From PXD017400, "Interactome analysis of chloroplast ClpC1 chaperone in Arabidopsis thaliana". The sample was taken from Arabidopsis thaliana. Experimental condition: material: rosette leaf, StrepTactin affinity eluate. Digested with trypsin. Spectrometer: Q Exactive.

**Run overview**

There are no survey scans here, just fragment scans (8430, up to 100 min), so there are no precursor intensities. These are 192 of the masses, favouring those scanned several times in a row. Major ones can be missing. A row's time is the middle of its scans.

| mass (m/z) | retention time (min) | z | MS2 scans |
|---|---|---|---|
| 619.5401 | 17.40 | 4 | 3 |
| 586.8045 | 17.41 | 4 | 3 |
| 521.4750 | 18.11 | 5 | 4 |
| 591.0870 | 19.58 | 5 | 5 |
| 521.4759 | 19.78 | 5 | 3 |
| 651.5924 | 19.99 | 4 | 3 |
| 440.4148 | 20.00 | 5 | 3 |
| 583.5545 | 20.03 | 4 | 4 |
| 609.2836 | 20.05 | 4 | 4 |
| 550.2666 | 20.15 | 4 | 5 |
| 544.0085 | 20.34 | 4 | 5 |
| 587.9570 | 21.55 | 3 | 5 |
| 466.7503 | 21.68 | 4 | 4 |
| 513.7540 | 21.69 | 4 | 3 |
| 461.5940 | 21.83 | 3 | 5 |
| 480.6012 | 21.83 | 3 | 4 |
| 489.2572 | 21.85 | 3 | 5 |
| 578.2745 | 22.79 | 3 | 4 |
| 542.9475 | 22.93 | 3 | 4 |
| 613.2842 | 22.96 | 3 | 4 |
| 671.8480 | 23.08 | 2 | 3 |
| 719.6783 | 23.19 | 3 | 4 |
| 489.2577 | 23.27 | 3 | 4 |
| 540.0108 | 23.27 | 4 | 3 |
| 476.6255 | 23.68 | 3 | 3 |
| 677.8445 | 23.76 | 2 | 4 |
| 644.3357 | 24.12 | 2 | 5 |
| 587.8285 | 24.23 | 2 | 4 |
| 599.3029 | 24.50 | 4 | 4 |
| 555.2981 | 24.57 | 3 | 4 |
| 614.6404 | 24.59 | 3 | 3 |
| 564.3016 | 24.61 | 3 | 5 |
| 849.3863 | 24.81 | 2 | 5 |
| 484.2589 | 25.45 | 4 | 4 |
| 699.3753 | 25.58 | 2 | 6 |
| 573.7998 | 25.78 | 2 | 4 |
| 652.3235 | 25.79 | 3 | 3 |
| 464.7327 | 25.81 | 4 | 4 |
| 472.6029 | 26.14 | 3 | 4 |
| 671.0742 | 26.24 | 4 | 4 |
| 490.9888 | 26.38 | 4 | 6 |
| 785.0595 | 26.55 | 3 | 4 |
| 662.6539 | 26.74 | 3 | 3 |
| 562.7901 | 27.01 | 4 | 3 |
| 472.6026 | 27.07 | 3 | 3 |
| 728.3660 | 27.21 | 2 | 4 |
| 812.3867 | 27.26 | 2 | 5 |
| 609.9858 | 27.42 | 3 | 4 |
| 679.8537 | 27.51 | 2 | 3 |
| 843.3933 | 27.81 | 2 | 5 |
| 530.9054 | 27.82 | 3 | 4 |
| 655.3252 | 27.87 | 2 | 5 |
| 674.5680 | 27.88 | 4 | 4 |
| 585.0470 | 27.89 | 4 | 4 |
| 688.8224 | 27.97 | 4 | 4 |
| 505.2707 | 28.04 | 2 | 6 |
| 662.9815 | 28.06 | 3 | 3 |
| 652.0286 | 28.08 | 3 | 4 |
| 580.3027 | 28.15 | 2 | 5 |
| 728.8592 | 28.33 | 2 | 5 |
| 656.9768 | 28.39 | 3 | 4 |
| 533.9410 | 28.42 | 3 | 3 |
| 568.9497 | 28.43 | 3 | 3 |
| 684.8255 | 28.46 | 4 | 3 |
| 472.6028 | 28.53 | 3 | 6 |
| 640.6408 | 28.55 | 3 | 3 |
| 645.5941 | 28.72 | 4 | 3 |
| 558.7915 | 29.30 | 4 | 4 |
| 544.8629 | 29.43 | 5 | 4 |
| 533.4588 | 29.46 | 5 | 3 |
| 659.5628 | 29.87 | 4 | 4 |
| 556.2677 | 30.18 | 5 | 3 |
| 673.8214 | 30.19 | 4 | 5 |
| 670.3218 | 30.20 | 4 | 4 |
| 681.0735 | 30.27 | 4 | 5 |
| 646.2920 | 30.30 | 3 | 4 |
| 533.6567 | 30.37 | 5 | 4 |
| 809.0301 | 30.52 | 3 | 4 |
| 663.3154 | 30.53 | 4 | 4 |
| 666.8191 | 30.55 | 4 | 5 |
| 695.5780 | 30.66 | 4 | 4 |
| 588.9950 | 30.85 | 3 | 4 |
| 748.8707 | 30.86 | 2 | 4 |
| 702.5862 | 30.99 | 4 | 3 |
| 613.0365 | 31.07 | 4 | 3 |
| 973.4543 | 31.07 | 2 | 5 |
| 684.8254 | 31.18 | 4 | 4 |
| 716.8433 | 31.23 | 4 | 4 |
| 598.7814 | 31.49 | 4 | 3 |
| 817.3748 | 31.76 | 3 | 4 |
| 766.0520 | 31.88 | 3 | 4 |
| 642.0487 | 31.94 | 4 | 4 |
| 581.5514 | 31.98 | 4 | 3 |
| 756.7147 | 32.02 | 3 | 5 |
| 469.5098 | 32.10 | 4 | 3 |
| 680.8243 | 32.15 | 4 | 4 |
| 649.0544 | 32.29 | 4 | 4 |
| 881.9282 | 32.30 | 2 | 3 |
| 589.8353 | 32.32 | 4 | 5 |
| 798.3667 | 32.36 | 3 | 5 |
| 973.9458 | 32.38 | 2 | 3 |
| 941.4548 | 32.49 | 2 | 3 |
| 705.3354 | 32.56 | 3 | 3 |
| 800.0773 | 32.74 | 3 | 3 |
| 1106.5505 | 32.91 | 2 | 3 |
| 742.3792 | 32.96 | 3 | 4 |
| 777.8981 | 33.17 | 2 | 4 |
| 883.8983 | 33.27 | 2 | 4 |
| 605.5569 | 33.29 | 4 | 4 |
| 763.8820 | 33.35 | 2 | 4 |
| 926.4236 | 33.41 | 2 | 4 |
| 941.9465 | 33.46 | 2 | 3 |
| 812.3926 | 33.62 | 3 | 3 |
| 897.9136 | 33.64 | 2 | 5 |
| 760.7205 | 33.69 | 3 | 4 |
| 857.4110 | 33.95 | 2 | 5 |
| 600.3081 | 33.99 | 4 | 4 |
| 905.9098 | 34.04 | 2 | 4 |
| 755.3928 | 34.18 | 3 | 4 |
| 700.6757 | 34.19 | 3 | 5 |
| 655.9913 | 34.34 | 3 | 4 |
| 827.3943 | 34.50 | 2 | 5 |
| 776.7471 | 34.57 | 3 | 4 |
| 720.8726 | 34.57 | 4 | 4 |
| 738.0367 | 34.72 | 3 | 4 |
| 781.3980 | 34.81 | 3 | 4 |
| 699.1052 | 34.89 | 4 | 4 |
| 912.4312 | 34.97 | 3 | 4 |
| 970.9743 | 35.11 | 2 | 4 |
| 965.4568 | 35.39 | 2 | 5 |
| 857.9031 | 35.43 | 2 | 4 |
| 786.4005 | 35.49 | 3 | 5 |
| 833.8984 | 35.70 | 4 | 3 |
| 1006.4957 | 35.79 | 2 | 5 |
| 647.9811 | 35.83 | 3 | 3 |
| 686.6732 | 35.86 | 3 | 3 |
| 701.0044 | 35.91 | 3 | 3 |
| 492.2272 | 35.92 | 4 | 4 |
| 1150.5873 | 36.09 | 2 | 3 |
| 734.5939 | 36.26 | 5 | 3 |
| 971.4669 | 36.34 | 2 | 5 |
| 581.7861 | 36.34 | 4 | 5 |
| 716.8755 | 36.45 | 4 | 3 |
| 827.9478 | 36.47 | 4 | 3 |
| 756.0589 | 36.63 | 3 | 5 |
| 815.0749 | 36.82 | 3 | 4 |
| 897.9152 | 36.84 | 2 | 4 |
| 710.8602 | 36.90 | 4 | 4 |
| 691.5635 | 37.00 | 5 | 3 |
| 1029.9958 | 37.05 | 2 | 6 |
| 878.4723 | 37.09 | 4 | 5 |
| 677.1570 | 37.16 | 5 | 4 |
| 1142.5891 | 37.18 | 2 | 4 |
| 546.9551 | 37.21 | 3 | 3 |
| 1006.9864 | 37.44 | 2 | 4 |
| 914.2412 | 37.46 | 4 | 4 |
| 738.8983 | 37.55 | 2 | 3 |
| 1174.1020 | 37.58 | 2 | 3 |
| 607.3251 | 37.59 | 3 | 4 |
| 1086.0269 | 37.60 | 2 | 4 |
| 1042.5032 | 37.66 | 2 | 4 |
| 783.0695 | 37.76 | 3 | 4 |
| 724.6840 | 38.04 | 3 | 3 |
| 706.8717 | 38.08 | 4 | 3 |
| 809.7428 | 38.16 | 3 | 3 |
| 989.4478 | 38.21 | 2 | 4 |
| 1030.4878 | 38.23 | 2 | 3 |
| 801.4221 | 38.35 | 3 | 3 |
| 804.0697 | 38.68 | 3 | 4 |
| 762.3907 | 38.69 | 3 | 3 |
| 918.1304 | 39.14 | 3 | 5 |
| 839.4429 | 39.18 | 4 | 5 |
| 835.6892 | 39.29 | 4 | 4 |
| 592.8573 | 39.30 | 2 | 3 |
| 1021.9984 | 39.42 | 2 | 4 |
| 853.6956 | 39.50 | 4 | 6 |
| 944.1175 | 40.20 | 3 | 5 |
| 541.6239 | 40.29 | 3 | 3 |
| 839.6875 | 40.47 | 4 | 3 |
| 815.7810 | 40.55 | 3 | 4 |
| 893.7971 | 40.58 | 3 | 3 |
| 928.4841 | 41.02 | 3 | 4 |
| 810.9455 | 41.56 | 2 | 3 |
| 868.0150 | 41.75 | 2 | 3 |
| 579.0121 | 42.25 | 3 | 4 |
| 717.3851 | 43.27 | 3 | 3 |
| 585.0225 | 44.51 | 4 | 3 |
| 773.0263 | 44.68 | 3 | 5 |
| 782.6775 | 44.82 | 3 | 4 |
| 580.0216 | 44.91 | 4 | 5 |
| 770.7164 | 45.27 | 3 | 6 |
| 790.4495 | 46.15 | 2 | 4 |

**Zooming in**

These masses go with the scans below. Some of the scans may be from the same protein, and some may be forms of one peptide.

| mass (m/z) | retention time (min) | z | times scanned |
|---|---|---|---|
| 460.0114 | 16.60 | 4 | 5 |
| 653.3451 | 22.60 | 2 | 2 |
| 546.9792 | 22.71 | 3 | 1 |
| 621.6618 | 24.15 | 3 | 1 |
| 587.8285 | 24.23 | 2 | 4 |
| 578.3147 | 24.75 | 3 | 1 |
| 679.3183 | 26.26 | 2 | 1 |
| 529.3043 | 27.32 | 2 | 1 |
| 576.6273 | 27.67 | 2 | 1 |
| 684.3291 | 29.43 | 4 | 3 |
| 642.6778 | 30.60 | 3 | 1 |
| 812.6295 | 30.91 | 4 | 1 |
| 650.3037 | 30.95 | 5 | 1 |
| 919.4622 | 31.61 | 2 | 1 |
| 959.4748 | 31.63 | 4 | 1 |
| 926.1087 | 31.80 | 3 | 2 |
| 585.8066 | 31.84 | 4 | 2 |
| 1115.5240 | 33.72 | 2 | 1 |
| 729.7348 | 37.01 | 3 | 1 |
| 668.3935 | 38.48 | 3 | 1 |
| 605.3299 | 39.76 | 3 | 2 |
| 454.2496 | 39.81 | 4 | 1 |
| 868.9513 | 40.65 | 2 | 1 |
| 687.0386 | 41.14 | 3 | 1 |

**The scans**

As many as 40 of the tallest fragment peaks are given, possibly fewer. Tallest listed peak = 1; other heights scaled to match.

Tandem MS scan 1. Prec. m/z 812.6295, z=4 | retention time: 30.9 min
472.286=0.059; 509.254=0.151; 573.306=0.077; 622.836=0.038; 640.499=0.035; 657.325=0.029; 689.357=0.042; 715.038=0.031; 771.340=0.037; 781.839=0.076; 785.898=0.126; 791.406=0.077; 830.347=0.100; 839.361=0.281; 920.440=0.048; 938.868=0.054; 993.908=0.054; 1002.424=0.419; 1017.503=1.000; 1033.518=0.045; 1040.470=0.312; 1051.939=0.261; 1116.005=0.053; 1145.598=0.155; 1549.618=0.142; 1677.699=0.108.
Matched peaks: {"472.29": "y4+", "791.41": "y7+ +GFD", "920.44": "y8+ +E", "1017.50": "y9+ +P", "509.25": "y9++", "1145.60": "y10+ +K", "573.31": "y10++", "622.84": "y11++ +V", "785.90": "y14++ +PND", "1040.47": "y26+++", "771.34": "b6+", "781.84": "b12++", "1677.70": "b13+ +D", "839.36": "b13++", "1002.42": "b16++ +PND", "1051.94": "b17++ +V", "1116.01": "b18++ +K", "830.35": "b13-H2O++", "993.91": "b16-NH3++"}
Proposed peptide: KPEDWDDREYIDDPNDVKPEGFDSIPR
Reliability: probable

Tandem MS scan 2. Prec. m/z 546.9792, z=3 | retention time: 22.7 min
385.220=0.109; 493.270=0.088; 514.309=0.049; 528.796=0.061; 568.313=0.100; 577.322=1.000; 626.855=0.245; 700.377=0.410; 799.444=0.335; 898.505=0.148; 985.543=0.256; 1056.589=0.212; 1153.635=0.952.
Matched peaks: {"514.31": "y4+", "700.38": "y6+ +GE", "799.44": "y7+ +V", "898.51": "y8+ +V", "985.54": "y9+ +S", "493.27": "y9++", "1056.59": "y10+ +A", "528.80": "y10++", "1153.64": "y11+ +P", "577.32": "y11++", "626.86": "y12++ +V", "568.31": "y11-H2O++"}
Proposed peptide: LSSVVPASVVGENKPR
Reliability: confident

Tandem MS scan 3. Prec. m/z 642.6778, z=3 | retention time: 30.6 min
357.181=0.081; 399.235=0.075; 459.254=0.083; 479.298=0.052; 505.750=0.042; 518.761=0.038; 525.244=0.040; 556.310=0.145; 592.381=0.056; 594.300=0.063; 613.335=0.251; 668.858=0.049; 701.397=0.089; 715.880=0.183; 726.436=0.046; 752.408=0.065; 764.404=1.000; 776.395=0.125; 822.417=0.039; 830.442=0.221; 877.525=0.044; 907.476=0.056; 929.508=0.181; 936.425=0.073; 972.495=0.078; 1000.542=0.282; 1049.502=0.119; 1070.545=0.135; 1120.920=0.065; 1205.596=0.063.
Matched peaks: {"459.25": "y5+", "556.31": "y6+ +P", "613.34": "y7+ +G", "776.40": "y8+ +Y", "936.43": "y9+ +C[Carbamidomethyl]", "1049.50": "y10+ +L", "1205.60": "y12+ +GV", "715.88": "y14++ +PK", "764.40": "y15++ +P", "877.53": "b9+", "594.30": "y12-H2O++", "479.30": "int PPKGV", "592.38": "int PPKGVL"}
Proposed peptide: LGIDPPKGVLC[Carbamidomethyl]YGPPGTGK
Reliability: confident

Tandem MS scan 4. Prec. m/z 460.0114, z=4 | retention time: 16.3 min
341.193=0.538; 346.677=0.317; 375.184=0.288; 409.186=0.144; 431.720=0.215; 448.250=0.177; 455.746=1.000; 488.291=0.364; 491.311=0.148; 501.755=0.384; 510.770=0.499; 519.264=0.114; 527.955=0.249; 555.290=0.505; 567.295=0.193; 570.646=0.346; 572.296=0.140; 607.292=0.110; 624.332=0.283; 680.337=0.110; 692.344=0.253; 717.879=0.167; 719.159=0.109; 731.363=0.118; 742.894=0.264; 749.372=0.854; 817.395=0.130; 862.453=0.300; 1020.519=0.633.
Matched peaks: {"341.19": "y3+ +HGK", "555.29": "y5+ +VD", "692.34": "y6+ +H", "346.68": "y6++", "749.37": "y7+ +G", "375.18": "y7++", "862.45": "y8+ +I", "1020.52": "y10+ +GT", "510.77": "y10++", "624.33": "y12++ +NI", "491.31": "b4+", "488.29": "b9++", "731.36": "y7-H2O+", "501.76": "y10-H2O++", "455.75": "precursor-NH3++++", "409.19": "int GHVD"}
Proposed peptide: KKPHVNIGTIGHVDHGK
Reliability: confident

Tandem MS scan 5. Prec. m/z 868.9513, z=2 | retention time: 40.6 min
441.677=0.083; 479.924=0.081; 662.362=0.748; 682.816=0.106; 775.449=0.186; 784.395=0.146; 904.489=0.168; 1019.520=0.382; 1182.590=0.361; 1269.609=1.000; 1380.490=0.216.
Matched peaks: {"662.36": "y6+", "775.45": "y7+ +L", "904.49": "y8+ +E", "1019.52": "y9+ +D", "1182.59": "y10+ +Y", "1269.61": "y11+ +S"}
Proposed peptide: GLPSLSYDELPSFVGR
Reliability: probable

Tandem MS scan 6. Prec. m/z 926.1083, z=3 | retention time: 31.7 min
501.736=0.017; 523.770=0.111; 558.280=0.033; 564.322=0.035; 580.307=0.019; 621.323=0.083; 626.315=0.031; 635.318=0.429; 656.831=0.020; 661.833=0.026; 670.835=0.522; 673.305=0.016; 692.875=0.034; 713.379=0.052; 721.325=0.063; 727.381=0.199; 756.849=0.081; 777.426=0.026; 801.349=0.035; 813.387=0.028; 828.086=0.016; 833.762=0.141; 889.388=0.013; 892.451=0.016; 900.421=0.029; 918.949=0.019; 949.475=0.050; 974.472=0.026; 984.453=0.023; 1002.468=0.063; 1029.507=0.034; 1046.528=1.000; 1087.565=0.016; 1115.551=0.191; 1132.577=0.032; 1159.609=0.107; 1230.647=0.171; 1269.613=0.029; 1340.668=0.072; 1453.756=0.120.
Matched peaks: no assignments
Proposed peptide: not identified

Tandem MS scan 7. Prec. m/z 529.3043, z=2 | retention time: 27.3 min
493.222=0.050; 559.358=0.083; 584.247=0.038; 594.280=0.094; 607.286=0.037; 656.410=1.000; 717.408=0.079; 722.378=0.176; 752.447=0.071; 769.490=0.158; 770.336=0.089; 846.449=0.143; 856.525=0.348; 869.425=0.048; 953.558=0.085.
Matched peaks: {"559.36": "y5+", "656.41": "y6+ +P", "769.49": "y7+ +L", "856.53": "y8+ +S"}
Proposed peptide: NSSLPSLIAR
Reliability: probable

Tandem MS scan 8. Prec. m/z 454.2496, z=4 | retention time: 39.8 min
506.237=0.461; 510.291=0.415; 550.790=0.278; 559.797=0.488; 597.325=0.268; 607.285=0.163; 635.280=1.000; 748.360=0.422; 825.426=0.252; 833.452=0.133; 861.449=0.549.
Matched peaks: {"510.29": "y4+", "597.33": "y5+ +S", "506.24": "b4+", "635.28": "b5+ +E", "748.36": "b6+ +I", "861.45": "b7+ +I", "559.80": "b9++ +KE", "550.79": "b9-H2O++", "607.29": "a5+", "833.45": "a7+"}
Proposed peptide: ARYDEIIKEVSSYLK
Reliability: confident

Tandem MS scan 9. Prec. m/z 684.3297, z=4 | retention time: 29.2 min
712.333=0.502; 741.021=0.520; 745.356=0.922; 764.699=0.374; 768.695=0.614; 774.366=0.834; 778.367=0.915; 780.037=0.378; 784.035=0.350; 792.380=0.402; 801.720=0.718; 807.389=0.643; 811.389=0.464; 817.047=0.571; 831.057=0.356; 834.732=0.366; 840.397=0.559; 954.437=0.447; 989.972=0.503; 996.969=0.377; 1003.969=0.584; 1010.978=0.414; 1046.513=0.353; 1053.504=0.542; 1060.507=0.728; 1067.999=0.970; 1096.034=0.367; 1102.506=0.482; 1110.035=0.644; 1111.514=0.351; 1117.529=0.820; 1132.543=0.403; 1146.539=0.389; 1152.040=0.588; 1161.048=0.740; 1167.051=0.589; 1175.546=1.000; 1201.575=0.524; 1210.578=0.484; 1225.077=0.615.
Matched peaks: no assignments
Proposed peptide: no peptide assigned

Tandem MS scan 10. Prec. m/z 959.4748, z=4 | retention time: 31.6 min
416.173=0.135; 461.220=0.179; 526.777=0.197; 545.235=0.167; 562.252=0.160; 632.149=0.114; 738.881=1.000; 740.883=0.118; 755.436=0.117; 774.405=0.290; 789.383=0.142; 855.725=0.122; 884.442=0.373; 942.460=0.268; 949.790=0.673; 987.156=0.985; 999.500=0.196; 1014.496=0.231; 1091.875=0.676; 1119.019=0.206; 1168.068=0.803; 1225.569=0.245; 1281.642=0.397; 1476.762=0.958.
Matched peaks: {"755.44": "y7+", "526.78": "y9++ +C[Carbamidomethyl]H", "1476.76": "y13+", "738.88": "y13++", "774.41": "y14++ +A", "884.44": "y16++ +GY", "1168.07": "y22++", "987.16": "y27+++", "1091.88": "y30+++ +SQV", "461.22": "b5+", "562.25": "b6+ +T", "545.24": "b6-NH3+"}
Proposed peptide: GAANFTSQVIIM[Oxidation]NHPGQIGN[Deamidated]GYAPVLDC[Carbamidomethyl]HTSHIAVK
Reliability: probable

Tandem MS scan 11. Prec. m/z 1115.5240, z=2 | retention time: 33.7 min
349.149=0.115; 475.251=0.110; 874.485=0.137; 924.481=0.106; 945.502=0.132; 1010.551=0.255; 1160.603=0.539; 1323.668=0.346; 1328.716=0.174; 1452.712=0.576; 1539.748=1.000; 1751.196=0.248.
Matched peaks: {"874.49": "y8+", "945.50": "y9+ +A", "1160.60": "y11+ +NT", "1323.67": "y12+ +Y", "1452.71": "y13+ +E", "1539.75": "y14+ +S", "349.15": "b3+ +NYA"}
Proposed peptide: NYANDLSEYNTAVNSVTAQR
Reliability: probable

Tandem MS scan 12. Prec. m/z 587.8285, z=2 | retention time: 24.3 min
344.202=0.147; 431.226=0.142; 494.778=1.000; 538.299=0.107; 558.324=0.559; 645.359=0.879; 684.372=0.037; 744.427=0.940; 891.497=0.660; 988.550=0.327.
Matched peaks: {"558.32": "y6+", "645.36": "y7+ +S", "744.43": "y8+ +V", "891.50": "y9+ +F", "988.55": "y10+ +P", "494.78": "y10++", "538.30": "y11++ +S", "431.23": "b4+"}
Proposed peptide: VSPFVSPGVASK
Reliability: confident

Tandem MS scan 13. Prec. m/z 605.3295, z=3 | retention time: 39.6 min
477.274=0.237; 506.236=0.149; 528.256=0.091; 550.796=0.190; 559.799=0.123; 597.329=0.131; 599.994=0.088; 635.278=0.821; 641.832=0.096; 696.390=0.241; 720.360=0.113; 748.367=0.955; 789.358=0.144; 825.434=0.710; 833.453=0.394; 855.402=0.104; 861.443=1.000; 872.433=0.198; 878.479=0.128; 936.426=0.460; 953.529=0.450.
The same neutral mass as scan 8, at another charge and at about the same time. Shared peaks include scan 8's b4+, b5+, b6+, b7+, b9++ and y5+.
Matched peaks: {"597.33": "y5+", "696.39": "y6+ +V", "825.43": "y7+ +E", "953.53": "y8+ +K", "477.27": "y8++", "506.24": "b4+", "635.28": "b5+ +E", "748.37": "b6+ +I", "861.44": "b7+ +I", "559.80": "b9++ +KE", "550.80": "b9-H2O++", "833.45": "a7+"}
Proposed peptide: ARYDEIIKEVSSYLK
Reliability: confident

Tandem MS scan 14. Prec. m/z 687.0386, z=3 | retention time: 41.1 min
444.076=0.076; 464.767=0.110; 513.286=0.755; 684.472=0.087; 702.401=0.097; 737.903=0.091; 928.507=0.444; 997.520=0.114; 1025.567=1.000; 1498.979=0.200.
Matched peaks: {"702.40": "y6+", "928.51": "y8+ +PE", "464.77": "y8++", "1025.57": "y9+ +P", "513.29": "y9++"}
Proposed peptide: IQVGVFSATMPPEALEITR
Reliability: possible

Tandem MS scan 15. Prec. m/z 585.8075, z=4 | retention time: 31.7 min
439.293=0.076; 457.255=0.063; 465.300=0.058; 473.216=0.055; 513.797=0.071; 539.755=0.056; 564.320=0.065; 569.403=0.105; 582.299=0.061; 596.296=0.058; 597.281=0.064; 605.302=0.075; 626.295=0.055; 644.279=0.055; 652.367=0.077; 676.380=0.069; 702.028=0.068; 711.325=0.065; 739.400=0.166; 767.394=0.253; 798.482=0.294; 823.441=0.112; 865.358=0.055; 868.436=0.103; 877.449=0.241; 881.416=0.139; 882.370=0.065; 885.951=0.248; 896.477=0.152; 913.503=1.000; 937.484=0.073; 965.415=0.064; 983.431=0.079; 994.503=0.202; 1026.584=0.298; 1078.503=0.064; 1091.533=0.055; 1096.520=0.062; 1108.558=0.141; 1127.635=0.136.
Matched peaks: {"937.48": "y8+", "994.50": "y9+ +G", "1091.53": "y10+ +D[Dehydrated]", "823.44": "b14++", "868.44": "y16-NH3++", "885.95": "b16-NH3++"}
Proposed peptide: SWWKRHGVVLD[Dehydrated]GEIAAVC[Carbamidomethyl]FK
Reliability: unlikely

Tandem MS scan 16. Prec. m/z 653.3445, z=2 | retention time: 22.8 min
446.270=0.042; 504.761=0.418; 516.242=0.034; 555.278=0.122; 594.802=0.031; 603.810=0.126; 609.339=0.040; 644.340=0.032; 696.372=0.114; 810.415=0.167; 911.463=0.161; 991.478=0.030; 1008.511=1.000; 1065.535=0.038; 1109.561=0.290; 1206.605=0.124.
Matched peaks: {"446.27": "y4+", "609.34": "y5+ +Y", "696.37": "y6+ +S", "810.42": "y7+ +N", "911.46": "y8+ +T", "1008.51": "y9+ +P", "504.76": "y9++", "1109.56": "y10+ +T", "555.28": "y10++", "1206.61": "y11+ +P", "603.81": "y11++", "991.48": "y9-NH3+", "594.80": "y11-H2O++", "644.34": "precursor-H2O++"}
Proposed peptide: VPTPTNSYTGIR
Reliability: confident

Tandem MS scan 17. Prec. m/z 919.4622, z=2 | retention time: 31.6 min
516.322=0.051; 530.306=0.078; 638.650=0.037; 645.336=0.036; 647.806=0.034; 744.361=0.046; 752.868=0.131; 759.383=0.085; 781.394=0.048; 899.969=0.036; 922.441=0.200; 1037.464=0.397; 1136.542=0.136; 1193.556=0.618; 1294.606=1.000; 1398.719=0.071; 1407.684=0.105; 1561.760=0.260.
Matched peaks: {"530.31": "y4+", "645.34": "y5+ +D", "759.38": "y6+ +N", "922.44": "y7+ +Y", "1037.46": "y8+ +D", "1136.54": "y9+ +V", "1193.56": "y10+ +G", "1294.61": "y11+ +T", "647.81": "y11++", "1407.68": "y12+ +I", "752.87": "y13++ +P", "1561.76": "y14+ +G", "781.39": "y14++", "744.36": "y13-NH3++"}
Proposed peptide: IYGPITGVDYNDNQLR
Reliability: confident

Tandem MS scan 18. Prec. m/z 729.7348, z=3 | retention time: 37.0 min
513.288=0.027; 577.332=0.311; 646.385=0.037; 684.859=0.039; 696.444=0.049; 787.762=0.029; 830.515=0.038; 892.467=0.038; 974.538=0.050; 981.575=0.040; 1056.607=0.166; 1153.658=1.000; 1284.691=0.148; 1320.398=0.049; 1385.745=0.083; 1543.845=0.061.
Matched peaks: {"646.39": "y5+", "830.52": "y7+ +AL", "1056.61": "y9+ +PE", "1153.66": "y10+ +P", "577.33": "y10++", "1284.69": "y11+ +M", "1385.75": "y12+ +T", "1543.85": "y14+ +SA", "684.86": "y12-NH3++"}
Proposed peptide: IQVGVFSATMPPEALEITRK
Reliability: probable

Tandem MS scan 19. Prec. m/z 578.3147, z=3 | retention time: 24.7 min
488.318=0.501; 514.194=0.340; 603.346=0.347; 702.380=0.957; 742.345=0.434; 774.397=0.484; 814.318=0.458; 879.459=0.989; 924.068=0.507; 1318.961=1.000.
Matched peaks: {"488.32": "y4+", "603.35": "y5+ +D", "879.46": "y7+ +EF", "702.38": "y12++"}
Proposed peptide: SNKPAEVKEFDISLR
Reliability: probable

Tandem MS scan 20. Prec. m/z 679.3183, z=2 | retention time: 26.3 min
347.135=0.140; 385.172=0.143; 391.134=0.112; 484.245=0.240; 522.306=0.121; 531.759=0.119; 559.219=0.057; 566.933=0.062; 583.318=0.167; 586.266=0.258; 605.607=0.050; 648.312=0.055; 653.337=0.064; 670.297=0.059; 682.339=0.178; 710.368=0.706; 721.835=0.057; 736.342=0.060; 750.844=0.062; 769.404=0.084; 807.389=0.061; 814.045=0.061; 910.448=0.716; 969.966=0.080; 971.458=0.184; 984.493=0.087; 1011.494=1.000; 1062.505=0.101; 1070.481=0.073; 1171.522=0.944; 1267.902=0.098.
Matched peaks: {"522.31": "y4+", "653.34": "y5+ +M", "710.37": "y6+ +G", "910.45": "y8+ +EA", "1011.49": "y9+ +T", "1171.52": "y10+ +C[Carbamidomethyl]", "586.27": "y10++", "347.14": "b3+ +SVC[Carbamidomethyl]", "559.22": "b5-H2O+"}
Proposed peptide: SVC[Carbamidomethyl]TEAGMYAIR
Reliability: confident

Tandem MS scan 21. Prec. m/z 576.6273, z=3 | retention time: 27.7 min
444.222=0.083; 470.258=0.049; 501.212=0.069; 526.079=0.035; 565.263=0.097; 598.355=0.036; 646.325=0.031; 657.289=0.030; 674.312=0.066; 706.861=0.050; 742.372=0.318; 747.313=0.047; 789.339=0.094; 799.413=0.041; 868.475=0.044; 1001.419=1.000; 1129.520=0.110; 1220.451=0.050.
Matched peaks: {"444.22": "y4+", "674.31": "y6+ +TE", "789.34": "y7+ +D", "1001.42": "y9+ +PD", "501.21": "y9++", "1129.52": "y10+ +K", "565.26": "y10++", "706.86": "y13++ +GLL", "742.37": "y14++ +A", "657.29": "y6-NH3+"}
Proposed peptide: MLAGLLKPDDTEGPDR
Reliability: probable

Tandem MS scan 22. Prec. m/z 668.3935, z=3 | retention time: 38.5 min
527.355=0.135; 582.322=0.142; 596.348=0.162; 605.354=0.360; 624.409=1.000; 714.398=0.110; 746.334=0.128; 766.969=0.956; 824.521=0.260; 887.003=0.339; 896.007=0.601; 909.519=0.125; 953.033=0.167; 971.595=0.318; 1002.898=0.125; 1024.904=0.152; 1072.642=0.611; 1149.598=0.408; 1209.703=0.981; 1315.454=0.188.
Matched peaks: {"527.36": "y5+", "624.41": "y6+ +P", "824.52": "y8+ +SL", "971.60": "y9+ +F", "1072.64": "y10+ +T", "1209.70": "y11+ +H", "605.35": "y11++", "766.97": "y14++ +PLI", "896.01": "y16++ +EE", "596.35": "y11-H2O++", "887.00": "y16-H2O++"}
Proposed peptide: VIEEPLIHTFSLPPALVK
Reliability: probable

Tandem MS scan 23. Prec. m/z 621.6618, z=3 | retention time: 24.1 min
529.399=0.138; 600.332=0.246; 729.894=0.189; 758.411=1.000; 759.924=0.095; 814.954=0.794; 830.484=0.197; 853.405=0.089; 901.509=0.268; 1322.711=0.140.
Matched peaks: {"830.48": "y7+", "901.51": "y8+ +A", "729.89": "y14++", "758.41": "y15++ +G", "814.95": "y16++ +I", "600.33": "precursor-CH4SO+++"}
Proposed peptide: SM[Oxidation]IGGSLGDKAGEDLKLR
Reliability: probable

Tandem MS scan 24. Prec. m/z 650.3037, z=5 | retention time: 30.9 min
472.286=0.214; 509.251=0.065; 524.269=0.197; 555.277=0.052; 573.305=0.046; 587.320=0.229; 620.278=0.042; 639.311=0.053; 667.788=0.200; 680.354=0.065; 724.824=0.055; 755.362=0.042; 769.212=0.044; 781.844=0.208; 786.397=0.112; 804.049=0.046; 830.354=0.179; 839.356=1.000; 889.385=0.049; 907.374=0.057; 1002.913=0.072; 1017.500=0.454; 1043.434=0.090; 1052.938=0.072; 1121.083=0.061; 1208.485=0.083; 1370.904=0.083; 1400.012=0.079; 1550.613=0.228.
The same neutral mass as scan 1, in a different charge state and at about the same time. Shared peaks include that scan's b12++, b13++, y4+, y9+, y9++ and y10++.
Matched peaks: {"472.29": "y4+", "587.32": "y5+ +D", "1017.50": "y9+", "509.25": "y9++", "573.31": "y10++ +K", "680.35": "y12++ +DV", "524.27": "y14+++ +PN", "667.79": "b10++", "781.84": "b12++ +ID", "839.36": "b13++ +D", "830.35": "b13-H2O++", "1043.43": "b17-NH3++"}
Proposed peptide: KPEDWDDREYIDDPNDVKPEGFDSIPR
Reliability: probable

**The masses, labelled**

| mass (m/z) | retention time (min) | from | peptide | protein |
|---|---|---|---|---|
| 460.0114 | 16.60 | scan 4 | KKPHVNIGTIGHVDHGK | TUFA |
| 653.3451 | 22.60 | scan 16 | VPTPTNSYTGIR | CAT3 |
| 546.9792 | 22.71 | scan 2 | LSSVVPASVVGENKPR | CER2 |
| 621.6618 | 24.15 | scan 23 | SM[Oxidation]IGGSLGDKAGEDLKLR | RPN5A |
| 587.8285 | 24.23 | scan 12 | VSPFVSPGVASK | Flocculation protein (DUF1296) (Q0WUY5) |
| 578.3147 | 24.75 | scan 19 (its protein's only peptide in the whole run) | SNKPAEVKEFDISLR | Uncharacterized protein (A0A178W2B7) (rests on one peptide) |
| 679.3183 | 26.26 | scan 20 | SVC[Carbamidomethyl]TEAGMYAIR | RPT1A |
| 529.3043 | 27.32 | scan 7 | NSSLPSLIAR | PB1 domain-containing protein (A0A654EQW2) |
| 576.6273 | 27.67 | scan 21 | MLAGLLKPDDTEGPDR | ABCE2 |
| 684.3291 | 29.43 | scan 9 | no label | - |
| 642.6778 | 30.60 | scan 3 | LGIDPPKGVLC[Carbamidomethyl]YGPPGTGK | RPT1A |
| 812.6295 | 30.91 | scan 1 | KPEDWDDREYIDDPNDVKPEGFDSIPR | CRT3 |
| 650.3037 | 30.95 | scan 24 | KPEDWDDREYIDDPNDVKPEGFDSIPR | CRT3 |
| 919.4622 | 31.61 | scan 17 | IYGPITGVDYNDNQLR | GBSS1 |
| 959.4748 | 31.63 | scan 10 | GAANFTSQVIIM[Oxidation]NHPGQIGN[Deamidated]GYAPVLDC[Carbamidomethyl]HTSHIAVK | A1 |
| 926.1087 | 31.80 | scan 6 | no label | - |
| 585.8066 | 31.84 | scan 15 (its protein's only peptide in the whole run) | SWWKRHGVVLD[Dehydrated]GEIAAVC[Carbamidomethyl]FK (only a guess) | TRS130, if the peptide is right (rests on one peptide) |
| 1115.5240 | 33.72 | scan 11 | NYANDLSEYNTAVNSVTAQR | At4g35850 |
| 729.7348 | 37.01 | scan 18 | IQVGVFSATMPPEALEITRK | TIF4A-2 (or a close relative) |
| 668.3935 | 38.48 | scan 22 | VIEEPLIHTFSLPPALVK | CYP74A |
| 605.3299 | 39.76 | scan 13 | ARYDEIIKEVSSYLK | A1 |
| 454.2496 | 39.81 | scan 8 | ARYDEIIKEVSSYLK | A1 |
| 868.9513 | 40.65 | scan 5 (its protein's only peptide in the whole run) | GLPSLSYDELPSFVGR | UGT74B1 (rests on one peptide) |
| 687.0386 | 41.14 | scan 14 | IQVGVFSATMPPEALEITR (uncertain) | TIF4A-2 (or a close relative), if the peptide is right |

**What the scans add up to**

- Scans 3 and 20: 2 peptides of 26S proteasome regulatory subunit 7 homolog A (RPT1A, Q9SSB5). These scans cover residues 197-215 and 380-391 of its 426 residues.
- Scans 8, 10 and 13: 2 peptides of Elongation factor 1-alpha 1 (A1, P0DH99). These scans cover residues 165-179 and 324-359 of its 449 residues.